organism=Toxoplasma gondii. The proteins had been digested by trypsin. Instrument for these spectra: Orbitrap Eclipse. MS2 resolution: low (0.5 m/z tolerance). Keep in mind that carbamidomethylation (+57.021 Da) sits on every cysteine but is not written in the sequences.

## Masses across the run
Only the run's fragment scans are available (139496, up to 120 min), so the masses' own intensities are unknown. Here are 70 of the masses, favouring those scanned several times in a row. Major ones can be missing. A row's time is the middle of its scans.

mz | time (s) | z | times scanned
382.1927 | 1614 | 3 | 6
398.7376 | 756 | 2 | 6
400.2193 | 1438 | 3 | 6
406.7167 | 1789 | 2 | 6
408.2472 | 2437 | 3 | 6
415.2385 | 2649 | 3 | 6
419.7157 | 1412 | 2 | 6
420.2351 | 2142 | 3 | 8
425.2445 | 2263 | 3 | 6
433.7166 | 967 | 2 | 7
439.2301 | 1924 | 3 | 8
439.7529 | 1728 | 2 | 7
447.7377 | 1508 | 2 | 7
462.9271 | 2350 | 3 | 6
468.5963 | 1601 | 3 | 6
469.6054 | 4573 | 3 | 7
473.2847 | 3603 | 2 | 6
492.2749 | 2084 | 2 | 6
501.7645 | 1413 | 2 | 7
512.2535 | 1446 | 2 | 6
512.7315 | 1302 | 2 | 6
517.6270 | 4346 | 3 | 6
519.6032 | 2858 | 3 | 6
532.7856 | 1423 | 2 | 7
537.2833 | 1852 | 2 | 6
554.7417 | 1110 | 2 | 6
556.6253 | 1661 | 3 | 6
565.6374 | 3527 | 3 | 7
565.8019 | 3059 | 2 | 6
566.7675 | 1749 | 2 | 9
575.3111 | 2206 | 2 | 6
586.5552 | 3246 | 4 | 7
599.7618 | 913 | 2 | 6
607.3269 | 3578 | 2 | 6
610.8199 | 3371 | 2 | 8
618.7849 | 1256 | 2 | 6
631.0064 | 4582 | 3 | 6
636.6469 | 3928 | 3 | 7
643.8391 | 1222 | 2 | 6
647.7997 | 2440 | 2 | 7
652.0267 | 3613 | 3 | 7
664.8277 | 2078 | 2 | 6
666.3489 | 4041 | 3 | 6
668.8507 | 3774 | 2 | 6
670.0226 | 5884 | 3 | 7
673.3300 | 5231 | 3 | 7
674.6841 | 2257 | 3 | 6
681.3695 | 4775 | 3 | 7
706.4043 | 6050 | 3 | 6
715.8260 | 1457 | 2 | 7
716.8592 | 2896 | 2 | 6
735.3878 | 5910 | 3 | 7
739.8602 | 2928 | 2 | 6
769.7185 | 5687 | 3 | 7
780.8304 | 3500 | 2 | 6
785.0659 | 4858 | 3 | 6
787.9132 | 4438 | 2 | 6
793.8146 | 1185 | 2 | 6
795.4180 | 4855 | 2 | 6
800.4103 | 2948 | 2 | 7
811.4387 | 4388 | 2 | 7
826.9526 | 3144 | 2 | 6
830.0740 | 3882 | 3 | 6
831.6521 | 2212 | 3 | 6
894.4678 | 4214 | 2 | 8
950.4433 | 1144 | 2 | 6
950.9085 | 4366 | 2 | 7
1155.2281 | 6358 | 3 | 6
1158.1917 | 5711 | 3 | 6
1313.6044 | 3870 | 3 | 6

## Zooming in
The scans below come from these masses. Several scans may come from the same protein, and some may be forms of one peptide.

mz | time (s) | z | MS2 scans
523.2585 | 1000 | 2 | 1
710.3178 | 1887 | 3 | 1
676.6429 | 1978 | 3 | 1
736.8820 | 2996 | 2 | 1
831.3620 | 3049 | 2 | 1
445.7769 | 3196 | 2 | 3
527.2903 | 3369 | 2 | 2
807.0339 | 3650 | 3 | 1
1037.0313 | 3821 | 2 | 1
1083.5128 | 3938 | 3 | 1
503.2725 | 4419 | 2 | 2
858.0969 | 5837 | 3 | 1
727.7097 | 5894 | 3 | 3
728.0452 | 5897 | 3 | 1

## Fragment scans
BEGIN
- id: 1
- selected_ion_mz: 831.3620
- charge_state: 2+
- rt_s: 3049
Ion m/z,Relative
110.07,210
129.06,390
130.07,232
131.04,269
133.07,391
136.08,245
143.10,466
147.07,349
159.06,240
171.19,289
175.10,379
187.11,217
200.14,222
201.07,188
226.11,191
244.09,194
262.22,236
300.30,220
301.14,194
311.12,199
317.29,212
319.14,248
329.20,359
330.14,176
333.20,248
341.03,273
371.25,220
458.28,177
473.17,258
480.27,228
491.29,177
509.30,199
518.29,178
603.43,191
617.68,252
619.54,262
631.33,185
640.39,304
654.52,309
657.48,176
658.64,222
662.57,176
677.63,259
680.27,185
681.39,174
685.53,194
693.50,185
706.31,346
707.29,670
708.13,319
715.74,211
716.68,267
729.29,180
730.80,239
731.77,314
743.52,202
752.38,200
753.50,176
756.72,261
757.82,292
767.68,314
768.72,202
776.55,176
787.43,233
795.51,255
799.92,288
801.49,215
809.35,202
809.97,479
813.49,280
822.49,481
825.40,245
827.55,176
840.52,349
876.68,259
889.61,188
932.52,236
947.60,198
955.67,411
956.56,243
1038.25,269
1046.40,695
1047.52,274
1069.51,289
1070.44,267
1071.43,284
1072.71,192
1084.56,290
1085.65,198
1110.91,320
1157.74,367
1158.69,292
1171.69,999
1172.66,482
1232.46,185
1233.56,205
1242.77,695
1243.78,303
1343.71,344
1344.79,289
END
Peak annotations: 147.07: y_1 +K, 333.20: y_3 +SV, 480.27: y_4 +F, 640.39: y_5 +C, 840.52: y_7 +SL, 955.67: y_8 +D, 1084.56: y_9 +E, 1171.69: y_10 +S, 1242.77: y_11 +A, 1343.71: y_12 +T, 752.38: y_13^2 +C, 159.06: b_2 +SA, 319.14: b_3 +C, 491.29: b_5 +TA, 707.29: b_7 +SE, 129.06: y_1-H2O, 473.17: b_5-H2O, 131.04: a_2, 822.49: precursor-H2O^2, 708.13: b_7+i, 956.56: y_8+i, 1085.65: y_9+i, 1172.66: y_10+i, 1243.78: y_11+i, 1344.79: y_12+i
Top candidate: SACTASEDSLCFSVK (0.99)
From: S1/P1 nuclease (TGRH88_026650, A0A7J6KBA3)

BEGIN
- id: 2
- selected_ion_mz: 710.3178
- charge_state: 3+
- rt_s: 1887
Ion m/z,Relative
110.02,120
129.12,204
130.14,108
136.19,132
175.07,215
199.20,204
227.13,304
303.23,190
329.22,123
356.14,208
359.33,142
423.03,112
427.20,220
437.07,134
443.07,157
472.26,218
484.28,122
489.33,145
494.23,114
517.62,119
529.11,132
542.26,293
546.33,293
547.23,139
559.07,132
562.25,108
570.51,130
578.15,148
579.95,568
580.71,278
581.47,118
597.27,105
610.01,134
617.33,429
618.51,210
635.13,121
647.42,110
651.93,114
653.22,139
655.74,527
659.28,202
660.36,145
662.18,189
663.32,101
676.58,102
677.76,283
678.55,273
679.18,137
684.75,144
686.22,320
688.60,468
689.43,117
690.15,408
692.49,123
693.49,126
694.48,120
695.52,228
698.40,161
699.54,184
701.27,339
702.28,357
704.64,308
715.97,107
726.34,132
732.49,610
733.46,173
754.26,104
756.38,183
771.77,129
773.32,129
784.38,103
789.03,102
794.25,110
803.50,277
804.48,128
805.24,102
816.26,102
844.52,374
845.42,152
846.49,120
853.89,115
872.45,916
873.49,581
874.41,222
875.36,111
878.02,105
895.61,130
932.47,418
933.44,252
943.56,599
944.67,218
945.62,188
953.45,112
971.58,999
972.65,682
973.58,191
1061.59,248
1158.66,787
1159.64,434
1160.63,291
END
Peak annotations: 175.07: y_1 +R, 303.23: y_3 +AG, 489.33: y_5 +AD, 546.33: y_6 +G, 617.33: y_7 +A, 732.49: y_8 +D, 803.50: y_9 +A, 932.47: y_10 +E, 1061.59: y_11 +E, 1158.66: y_12 +P, 579.95: y_12^2, 679.18: y_14^2 +VV, 659.28: b_5, 773.32: b_7 +GG, 872.45: b_8 +V, 971.58: b_9 +V, 699.54: b_13^2, 472.26: y_5-NH3, 756.38: b_7-NH3, 953.45: b_9-H2O, 704.64: precursor-H2O^3, 547.23: y_6+i, 618.51: y_7+i, 733.46: y_8+i, 804.48: y_9+i, 873.49: b_8+i, 933.44: y_10+i, 972.65: b_9+i, 1159.64: y_12+i
Top candidate: EREEDGGVVPEEADAGADAGR (0.99)
From: Transcription factor/nuclear export subunit 2 (TGRH88_080520, A0A7J6K5B0)

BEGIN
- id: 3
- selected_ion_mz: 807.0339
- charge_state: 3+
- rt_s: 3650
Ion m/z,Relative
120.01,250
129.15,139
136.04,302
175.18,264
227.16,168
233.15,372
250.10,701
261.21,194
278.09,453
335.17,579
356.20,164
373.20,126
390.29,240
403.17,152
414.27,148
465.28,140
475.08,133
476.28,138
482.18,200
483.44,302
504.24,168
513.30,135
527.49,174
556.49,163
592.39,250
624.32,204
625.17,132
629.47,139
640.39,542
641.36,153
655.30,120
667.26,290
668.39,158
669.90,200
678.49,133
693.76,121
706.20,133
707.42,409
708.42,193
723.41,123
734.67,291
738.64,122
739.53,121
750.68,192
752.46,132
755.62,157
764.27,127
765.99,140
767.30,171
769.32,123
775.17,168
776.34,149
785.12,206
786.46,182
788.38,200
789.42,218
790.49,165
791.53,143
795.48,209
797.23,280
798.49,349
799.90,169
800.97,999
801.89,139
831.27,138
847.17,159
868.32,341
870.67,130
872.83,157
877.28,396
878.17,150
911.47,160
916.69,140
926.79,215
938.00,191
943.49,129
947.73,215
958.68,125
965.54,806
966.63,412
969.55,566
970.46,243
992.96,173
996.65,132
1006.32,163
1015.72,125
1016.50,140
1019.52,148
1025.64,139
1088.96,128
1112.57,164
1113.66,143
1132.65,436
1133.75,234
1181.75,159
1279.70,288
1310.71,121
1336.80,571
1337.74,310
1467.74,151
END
Peak annotations: 175.18: y_1 +R, 640.39: y_6, 965.54: y_9 +PEV, 483.44: y_9^2, 1112.57: y_10 +F, 1467.74: y_13 +PEE, 734.67: y_13^2, 785.12: y_14^2 +T, 877.28: y_16^2 +PS, 958.68: y_17^2 +Y, 1015.72: y_18^2 +N, 261.21: b_2 +M[Oxidation]L, 390.29: b_3 +E, 504.24: b_4 +N, 667.26: b_5 +Y, 233.15: a_2, 476.28: a_4, 800.97: precursor-H2O^3, 136.04: immonium Y, 641.36: y_6+i, 668.39: b_5+i, 966.63: y_9+i, 1113.66: y_10+i
Top candidate: M[Oxidation]LENYPSTPEEFPEVGAEAHR (0.99)
From: S1/P1 nuclease (TGRH88_026650, A0A7J6KBA3)

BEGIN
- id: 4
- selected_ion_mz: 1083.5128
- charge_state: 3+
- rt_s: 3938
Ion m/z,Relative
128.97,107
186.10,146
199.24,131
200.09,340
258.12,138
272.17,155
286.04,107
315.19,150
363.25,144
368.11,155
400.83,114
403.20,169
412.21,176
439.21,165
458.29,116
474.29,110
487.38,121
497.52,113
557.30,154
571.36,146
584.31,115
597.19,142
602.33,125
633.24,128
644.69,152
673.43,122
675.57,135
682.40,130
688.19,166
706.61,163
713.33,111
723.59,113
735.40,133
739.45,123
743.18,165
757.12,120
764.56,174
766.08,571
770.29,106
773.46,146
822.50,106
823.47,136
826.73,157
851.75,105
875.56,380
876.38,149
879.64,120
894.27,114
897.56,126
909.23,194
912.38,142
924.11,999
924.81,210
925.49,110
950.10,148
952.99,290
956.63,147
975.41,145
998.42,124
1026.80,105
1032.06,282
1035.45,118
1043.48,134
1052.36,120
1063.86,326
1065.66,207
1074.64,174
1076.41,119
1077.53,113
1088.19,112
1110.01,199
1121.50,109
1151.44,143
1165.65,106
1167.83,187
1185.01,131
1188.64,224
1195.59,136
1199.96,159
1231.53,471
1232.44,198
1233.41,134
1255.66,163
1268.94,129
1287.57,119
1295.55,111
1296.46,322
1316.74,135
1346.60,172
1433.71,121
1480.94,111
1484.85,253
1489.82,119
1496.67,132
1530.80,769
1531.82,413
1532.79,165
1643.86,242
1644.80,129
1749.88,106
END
Peak annotations: 403.20: y_4, 474.29: y_5 +A, 1231.53: y_11, 1346.60: y_12 +D, 1433.71: y_13 +S, 1530.80: y_14 +P, 766.08: y_14^2, 1643.86: y_15 +L, 822.50: y_15^2, 1110.01: y_21^2, 1195.59: y_23^2 +GD, 1295.55: y_25^2 +EA, 1489.82: y_29^2, 128.97: b_2 +GA, 200.09: b_3 +A, 673.43: b_16^2, 315.19: y_3-NH3, 713.33: y_7-H2O, 439.21: b_6-H2O, 770.29: b_9-H2O, 1232.44: y_11+i, 1531.82: y_14+i, 1644.80: y_15+i
Top candidate: GAAAGETTEAGDGVSAFLLPSDEKENQEAANAK (0.90)
From: Transcription factor/nuclear export subunit 2 (TGRH88_080520, A0A7J6K5B0)

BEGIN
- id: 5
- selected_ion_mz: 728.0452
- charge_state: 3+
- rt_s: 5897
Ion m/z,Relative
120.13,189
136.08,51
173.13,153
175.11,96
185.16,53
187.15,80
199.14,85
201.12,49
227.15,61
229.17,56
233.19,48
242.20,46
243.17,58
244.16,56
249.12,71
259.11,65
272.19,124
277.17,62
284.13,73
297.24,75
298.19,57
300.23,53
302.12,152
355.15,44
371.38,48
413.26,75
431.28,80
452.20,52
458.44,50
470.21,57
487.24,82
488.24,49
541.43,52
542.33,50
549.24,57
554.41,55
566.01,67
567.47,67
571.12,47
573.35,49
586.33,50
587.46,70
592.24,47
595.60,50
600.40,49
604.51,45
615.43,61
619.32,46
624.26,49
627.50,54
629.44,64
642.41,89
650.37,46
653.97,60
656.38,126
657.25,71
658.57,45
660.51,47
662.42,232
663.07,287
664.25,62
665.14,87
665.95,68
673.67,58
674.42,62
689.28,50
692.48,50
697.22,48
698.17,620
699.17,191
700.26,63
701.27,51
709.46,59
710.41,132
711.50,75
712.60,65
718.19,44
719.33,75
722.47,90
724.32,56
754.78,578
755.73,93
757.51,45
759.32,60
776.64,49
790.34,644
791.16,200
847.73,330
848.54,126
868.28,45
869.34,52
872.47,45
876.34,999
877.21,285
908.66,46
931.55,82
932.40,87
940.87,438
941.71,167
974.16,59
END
Peak annotations: 175.11: y_1 +R, 586.33: y_5, 662.42: y_12^2, 698.17: y_13^2 +A, 754.78: y_14^2 +L, 790.34: y_15^2 +A, 847.73: y_16^2 +D, 876.34: y_17^2 +G, 940.87: y_18^2 +E, 173.13: b_2 +DG, 302.12: b_3 +E, 431.28: b_4 +E, 931.55: y_18-H2O^2
Top candidate: DGEEGDALAPEVVALEAALRR with an M+1 precursor (0.99)
From: Transcription factor/nuclear export subunit 2 (TGRH88_080520, A0A7J6K5B0)

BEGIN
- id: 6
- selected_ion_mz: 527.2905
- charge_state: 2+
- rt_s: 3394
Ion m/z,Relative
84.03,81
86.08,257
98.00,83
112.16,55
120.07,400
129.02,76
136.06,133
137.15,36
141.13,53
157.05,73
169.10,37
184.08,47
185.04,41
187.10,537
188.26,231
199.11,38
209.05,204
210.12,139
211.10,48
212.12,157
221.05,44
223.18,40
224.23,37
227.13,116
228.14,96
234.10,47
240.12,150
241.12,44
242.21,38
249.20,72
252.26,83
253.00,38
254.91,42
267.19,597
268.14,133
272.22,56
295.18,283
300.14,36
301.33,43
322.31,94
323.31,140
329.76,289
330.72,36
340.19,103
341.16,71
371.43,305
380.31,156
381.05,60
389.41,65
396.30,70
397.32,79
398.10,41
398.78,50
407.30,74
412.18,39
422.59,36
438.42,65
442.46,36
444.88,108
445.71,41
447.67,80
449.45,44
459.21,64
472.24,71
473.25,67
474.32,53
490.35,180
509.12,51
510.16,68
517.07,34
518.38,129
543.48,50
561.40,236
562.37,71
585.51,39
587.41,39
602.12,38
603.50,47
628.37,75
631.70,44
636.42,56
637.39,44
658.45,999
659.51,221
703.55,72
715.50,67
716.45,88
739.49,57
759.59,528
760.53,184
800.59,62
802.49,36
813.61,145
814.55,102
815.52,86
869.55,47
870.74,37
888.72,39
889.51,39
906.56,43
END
Peak annotations: 389.41: y_3 +LTR, 490.35: y_4 +T, 561.40: y_5 +A, 658.45: y_6 +P, 329.76: y_6^2, 759.59: y_7 +T, 380.31: y_7^2, 906.56: y_8 +F, 295.18: b_2 +FF, 396.30: b_3 +T, 267.19: a_2, 518.38: precursor-H2O^2, 86.08: immonium L/I, 562.37: y_5+i, 659.51: y_6+i, 760.53: y_7+i
Top candidate: FFTPATLTR (0.99)
From: S1/P1 nuclease (TGRH88_026650, A0A7J6KBA3)

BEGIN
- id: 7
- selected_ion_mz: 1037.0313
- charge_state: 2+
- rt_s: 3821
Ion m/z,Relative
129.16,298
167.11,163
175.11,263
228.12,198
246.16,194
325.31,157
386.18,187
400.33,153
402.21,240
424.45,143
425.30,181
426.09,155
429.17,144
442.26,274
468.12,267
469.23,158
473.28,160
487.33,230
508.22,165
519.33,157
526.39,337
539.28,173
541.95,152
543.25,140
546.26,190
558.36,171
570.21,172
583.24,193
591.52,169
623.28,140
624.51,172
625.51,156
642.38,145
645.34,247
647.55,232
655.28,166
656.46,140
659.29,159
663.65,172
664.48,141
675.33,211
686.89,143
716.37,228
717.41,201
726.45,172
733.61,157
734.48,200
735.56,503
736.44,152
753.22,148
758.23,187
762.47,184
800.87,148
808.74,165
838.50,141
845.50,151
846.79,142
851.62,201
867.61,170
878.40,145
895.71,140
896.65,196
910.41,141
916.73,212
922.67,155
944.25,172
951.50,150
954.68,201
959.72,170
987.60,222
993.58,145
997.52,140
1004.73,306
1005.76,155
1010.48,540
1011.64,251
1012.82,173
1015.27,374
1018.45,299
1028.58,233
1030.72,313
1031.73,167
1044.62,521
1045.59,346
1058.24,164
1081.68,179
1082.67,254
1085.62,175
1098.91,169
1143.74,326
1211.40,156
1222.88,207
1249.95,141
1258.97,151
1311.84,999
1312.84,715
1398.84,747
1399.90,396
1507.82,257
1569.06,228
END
Peak annotations: 175.11: y_1 +R, 645.34: y_6, 845.50: y_8 +SL, 987.60: y_10 +AA, 1044.62: y_11 +G, 1143.74: y_12 +V, 1311.84: y_14 +PA, 1398.84: y_15 +S, 1569.06: y_17 +GL, 993.58: y_22^2, 675.33: b_8, 762.47: b_9 +S, 228.12: b_3-H2O, 400.33: b_5-H2O, 487.33: b_6-H2O, 734.48: a_9, 246.16: b_3 or y_2, 1045.59: y_11+i, 1312.84: y_14+i, 1399.90: y_15+i
Top candidate: SASTASGLSPAVGAASLAQAEAR (0.99)
From: Transcription factor/nuclear export subunit 2 (TGRH88_080520, A0A7J6K5B0)

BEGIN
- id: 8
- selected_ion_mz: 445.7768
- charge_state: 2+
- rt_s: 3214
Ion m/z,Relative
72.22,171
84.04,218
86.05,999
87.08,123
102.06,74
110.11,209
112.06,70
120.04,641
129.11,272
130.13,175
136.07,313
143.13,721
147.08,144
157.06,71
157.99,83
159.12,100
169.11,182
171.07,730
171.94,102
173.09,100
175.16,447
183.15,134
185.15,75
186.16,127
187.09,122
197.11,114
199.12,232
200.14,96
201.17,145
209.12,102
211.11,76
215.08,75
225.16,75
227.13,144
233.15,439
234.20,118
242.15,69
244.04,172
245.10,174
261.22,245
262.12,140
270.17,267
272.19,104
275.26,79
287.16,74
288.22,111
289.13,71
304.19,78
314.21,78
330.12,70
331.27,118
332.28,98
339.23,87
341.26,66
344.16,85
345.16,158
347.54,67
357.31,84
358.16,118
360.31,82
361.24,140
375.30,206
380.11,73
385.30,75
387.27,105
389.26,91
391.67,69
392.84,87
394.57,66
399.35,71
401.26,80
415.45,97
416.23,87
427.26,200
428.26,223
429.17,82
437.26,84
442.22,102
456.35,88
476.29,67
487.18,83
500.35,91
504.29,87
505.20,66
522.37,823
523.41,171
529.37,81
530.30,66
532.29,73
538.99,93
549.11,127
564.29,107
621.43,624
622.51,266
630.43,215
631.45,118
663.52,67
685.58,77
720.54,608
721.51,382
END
Peak annotations: 175.16: y_1 +R, 375.30: y_3 +LS, 522.37: y_4 +F, 621.43: y_5 +V, 720.54: y_6 +V, 171.07: b_2 +AV, 270.17: b_3 +V, 157.06: y_1-H2O, 357.31: y_3-H2O, 504.29: y_4-H2O, 143.13: a_2, 242.15: a_3, 341.26: a_4, 72.22: immonium V, 86.05: immonium L/I, 120.04: immonium F, 523.41: y_4+i, 622.51: y_5+i
Top candidate: AVVVFLSR (0.99)
From: Transcription factor/nuclear export subunit 2 (TGRH88_080520, A0A7J6K5B0)

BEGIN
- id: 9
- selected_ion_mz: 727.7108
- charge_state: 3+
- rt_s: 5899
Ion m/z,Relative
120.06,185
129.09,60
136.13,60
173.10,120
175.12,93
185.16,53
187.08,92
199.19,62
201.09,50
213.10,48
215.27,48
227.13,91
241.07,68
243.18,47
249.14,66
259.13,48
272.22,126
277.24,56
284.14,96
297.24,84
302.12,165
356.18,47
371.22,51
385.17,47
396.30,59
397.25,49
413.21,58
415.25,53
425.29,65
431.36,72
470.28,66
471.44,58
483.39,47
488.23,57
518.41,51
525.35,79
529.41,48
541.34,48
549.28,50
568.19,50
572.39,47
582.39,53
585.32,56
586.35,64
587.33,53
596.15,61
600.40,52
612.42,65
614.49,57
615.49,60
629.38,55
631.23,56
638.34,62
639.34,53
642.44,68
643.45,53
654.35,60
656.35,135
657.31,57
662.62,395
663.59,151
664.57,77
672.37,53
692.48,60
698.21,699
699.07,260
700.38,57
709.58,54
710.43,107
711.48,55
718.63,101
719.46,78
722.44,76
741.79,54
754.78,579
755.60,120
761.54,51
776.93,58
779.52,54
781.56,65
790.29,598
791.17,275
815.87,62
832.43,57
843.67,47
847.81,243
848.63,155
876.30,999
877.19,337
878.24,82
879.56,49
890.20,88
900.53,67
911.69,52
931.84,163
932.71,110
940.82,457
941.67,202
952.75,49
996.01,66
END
Peak annotations: 175.12: y_1 +R, 586.35: y_5, 662.62: y_12^2, 698.21: y_13^2 +A, 754.78: y_14^2 +L, 790.29: y_15^2 +A, 847.81: y_16^2 +D, 876.30: y_17^2 +G, 940.82: y_18^2 +E, 173.10: b_2 +DG, 302.12: b_3 +E, 488.23: b_5 +EG, 284.14: b_3-H2O, 656.35: b_7-H2O, 657.31: b_7-H2O+i
Top candidate: DGEEGDALAPEVVALEAALRR (0.99)
From: Transcription factor/nuclear export subunit 2 (TGRH88_080520, A0A7J6K5B0)

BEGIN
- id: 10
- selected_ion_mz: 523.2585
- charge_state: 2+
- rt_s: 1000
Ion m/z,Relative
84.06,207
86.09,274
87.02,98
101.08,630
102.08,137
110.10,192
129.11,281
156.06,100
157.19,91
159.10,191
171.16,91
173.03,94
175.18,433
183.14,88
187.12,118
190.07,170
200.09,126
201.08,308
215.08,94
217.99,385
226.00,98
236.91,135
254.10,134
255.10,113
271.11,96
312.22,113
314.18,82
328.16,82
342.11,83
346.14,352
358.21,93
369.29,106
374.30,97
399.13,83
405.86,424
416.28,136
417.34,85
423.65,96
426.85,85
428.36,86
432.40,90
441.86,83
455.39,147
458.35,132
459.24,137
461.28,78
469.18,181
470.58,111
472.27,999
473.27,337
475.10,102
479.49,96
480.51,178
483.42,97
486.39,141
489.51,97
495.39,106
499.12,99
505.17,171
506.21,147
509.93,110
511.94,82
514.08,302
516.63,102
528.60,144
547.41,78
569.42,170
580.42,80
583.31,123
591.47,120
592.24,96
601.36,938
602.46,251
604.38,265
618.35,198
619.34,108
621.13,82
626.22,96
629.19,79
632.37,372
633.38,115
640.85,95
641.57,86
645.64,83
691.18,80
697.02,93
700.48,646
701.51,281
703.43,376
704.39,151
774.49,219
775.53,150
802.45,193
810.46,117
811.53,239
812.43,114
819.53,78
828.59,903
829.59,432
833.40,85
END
Peak annotations: none made
Top candidate: unassigned

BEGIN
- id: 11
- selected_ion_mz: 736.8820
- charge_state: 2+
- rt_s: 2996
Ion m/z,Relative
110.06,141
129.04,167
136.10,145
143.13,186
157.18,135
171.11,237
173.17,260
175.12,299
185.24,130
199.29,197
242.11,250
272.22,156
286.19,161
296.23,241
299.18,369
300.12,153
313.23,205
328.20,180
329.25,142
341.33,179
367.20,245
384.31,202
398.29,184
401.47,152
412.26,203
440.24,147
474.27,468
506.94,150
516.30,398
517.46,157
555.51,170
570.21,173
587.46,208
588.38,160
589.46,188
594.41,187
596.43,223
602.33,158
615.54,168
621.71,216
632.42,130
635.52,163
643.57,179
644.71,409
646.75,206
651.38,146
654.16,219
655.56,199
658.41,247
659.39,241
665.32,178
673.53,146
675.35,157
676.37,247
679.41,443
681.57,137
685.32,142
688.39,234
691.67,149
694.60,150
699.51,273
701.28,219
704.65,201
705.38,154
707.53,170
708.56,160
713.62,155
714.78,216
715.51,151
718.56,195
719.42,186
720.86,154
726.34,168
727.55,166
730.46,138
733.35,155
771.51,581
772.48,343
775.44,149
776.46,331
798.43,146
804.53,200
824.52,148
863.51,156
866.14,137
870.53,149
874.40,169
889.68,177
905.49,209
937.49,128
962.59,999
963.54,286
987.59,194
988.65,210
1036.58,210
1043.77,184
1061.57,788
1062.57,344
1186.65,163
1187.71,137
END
Peak annotations: 175.12: y_1 +R, 632.42: y_5, 776.46: y_7 +GS, 905.49: y_8 +E, 962.59: y_9 +G, 1061.57: y_10 +V, 171.11: b_2 +AV, 242.11: b_3 +A, 299.18: b_4 +G, 412.26: b_5 +I, 679.41: b_8-H2O, 143.13: a_2, 384.31: a_5, 963.54: y_9+i, 1062.57: y_10+i
Top candidate: AVAGIVGEGSLCPSR (0.99)
From: Transcription factor/nuclear export subunit 2 (TGRH88_080520, A0A7J6K5B0)

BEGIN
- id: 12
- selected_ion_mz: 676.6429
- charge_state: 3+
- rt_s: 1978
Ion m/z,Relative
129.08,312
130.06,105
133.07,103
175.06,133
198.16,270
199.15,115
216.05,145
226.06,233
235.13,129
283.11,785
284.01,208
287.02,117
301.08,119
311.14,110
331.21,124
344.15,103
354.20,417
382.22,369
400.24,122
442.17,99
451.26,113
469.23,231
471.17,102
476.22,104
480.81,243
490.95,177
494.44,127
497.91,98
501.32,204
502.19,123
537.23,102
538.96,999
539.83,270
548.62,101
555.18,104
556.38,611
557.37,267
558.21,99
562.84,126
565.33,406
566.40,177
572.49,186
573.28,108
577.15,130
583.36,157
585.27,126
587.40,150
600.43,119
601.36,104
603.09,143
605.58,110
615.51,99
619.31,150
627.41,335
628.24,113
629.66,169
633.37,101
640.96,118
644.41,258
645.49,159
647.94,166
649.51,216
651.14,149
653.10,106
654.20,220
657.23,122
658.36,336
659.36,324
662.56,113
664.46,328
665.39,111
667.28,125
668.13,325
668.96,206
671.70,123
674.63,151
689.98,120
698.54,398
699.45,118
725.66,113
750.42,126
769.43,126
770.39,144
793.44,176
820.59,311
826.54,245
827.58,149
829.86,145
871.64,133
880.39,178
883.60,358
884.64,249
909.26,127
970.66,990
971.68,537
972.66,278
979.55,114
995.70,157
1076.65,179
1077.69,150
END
Peak annotations: 175.06: y_1 +R, 494.44: y_4 +M[Oxidation]AT, 565.33: y_5 +A, 283.11: y_5^2, 664.46: y_6 +V, 793.44: y_7 +E, 880.39: y_8 +S, 627.41: y_12^2, 216.05: b_3 +GSA, 400.24: b_5 +IA, 311.14: b_4-H2O, 382.22: b_5-H2O, 469.23: b_6-H2O, 566.40: y_5+i, 665.39: y_6+i
Top candidate: GSAIASQCTSANSEVAM[Oxidation]ATR (0.99)
From: S1/P1 nuclease (TGRH88_026650, A0A7J6KBA3)

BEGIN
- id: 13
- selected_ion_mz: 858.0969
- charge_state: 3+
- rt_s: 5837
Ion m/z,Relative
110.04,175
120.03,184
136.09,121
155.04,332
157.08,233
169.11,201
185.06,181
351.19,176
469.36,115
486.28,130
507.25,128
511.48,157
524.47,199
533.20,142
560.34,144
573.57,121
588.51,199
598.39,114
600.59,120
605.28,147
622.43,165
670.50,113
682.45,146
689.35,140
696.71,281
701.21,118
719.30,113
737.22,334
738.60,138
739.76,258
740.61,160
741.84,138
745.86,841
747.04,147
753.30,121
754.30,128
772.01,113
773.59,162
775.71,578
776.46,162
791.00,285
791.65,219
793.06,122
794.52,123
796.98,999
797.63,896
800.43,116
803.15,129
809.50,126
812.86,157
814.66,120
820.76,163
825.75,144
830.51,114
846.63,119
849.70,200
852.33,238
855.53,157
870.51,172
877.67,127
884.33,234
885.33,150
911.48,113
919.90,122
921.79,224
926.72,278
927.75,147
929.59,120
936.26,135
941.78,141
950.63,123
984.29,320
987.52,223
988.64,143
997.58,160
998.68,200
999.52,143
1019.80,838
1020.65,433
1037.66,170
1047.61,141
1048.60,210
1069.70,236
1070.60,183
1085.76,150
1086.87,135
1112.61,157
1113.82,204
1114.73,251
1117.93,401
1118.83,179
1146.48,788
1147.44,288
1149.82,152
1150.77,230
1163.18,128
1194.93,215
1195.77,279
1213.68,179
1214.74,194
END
Peak annotations: 507.25: y_4, 622.43: y_5 +D, 737.22: y_6 +D, 884.33: y_7 +F, 997.58: y_8 +L, 1112.61: y_9 +D, 926.72: y_15^2, 984.29: y_16^2 +D, 1019.80: y_17^2 +A, 1117.93: y_19^2 +PV, 745.86: y_19^3, 1146.48: y_20^2 +G, 1194.93: y_21^2 +P, 185.06: b_2 +IA, 605.28: y_5-NH3, 719.30: y_6-H2O, 157.08: a_2, 852.33: precursor-H2O^3, 110.04: immonium H, 120.03: immonium F, 885.33: y_7+i
Top candidate: IAPGPVADLFLHQTDLFDDNM[Oxidation]VK (0.99)
From: Transcription factor/nuclear export subunit 2 (TGRH88_080520, A0A7J6K5B0)

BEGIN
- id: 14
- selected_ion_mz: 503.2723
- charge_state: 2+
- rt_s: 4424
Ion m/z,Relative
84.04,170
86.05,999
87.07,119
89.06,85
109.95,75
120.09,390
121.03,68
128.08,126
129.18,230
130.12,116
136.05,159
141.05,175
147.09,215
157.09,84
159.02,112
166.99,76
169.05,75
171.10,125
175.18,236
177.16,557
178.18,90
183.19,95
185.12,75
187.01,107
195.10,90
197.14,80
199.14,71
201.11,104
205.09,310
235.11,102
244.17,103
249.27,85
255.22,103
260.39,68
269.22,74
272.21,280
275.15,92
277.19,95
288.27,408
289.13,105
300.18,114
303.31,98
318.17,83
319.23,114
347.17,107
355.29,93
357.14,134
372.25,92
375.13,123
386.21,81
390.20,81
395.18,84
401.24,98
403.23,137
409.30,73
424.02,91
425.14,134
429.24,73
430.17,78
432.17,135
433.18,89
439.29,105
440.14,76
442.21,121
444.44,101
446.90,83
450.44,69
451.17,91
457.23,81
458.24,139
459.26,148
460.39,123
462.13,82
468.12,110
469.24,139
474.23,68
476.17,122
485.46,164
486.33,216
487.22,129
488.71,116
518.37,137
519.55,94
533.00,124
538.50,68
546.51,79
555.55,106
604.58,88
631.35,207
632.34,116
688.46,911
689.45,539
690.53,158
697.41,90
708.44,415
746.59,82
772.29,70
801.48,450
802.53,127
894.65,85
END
Peak annotations: 175.18: y_1 +R, 288.27: y_2 +I, 403.23: y_3 +D, 518.37: y_4 +D, 631.35: y_5 +L, 688.46: y_6 +G, 801.48: y_7 +L, 205.09: b_2 +GF, 318.17: b_3 +L, 386.21: y_3-NH3, 300.18: b_3-H2O, 177.16: a_2, 86.05: immonium L/I, 120.09: immonium F, 689.45: y_6+i, 802.53: y_7+i
Top candidate: GFLGLDDIR (0.99)
From: S1/P1 nuclease (TGRH88_026650, A0A7J6KBA3)

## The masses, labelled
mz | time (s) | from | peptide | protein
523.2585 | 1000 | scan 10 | unknown | -
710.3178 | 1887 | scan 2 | EREEDGGVVPEEADAGADAGR | Transcription factor/nuclear export subunit 2 (A0A7J6K5B0)
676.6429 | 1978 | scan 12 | GSAIASQCTSANSEVAM[Oxidation]ATR | S1/P1 nuclease (A0A7J6KBA3)
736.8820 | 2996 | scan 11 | AVAGIVGEGSLCPSR | Transcription factor/nuclear export subunit 2 (A0A7J6K5B0)
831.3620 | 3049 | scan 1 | SACTASEDSLCFSVK | S1/P1 nuclease (A0A7J6KBA3)
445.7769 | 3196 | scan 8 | AVVVFLSR | Transcription factor/nuclear export subunit 2 (A0A7J6K5B0)
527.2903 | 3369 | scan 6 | FFTPATLTR | S1/P1 nuclease (A0A7J6KBA3)
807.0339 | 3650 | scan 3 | M[Oxidation]LENYPSTPEEFPEVGAEAHR | S1/P1 nuclease (A0A7J6KBA3)
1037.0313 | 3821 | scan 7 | SASTASGLSPAVGAASLAQAEAR | Transcription factor/nuclear export subunit 2 (A0A7J6K5B0)
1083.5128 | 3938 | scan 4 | GAAAGETTEAGDGVSAFLLPSDEKENQEAANAK | Transcription factor/nuclear export subunit 2 (A0A7J6K5B0)
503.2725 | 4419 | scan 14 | GFLGLDDIR | S1/P1 nuclease (A0A7J6KBA3)
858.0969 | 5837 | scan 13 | IAPGPVADLFLHQTDLFDDNM[Oxidation]VK | Transcription factor/nuclear export subunit 2 (A0A7J6K5B0)
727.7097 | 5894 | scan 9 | DGEEGDALAPEVVALEAALRR | Transcription factor/nuclear export subunit 2 (A0A7J6K5B0)
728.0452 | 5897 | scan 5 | DGEEGDALAPEVVALEAALRR with an M+1 precursor | Transcription factor/nuclear export subunit 2 (A0A7J6K5B0)

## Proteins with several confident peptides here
- Scans 1, 3, 6, 12 and 14: 5 peptides of S1/P1 nuclease (TGRH88_026650, A0A7J6KBA3). These scans cover residues 89-97, 314-334, 489-503 and 593-621 of its 632 residues.
- Scans 2, 4, 5, 7, 8, 9, 11 and 13: 7 peptides of Transcription factor/nuclear export subunit 2 (TGRH88_080520, A0A7J6K5B0). These scans cover residues 153-175, 414-434, 650-664, 1252-1272, 1475-1497, 2013-2045 and 2296-2303 of its 3105 residues.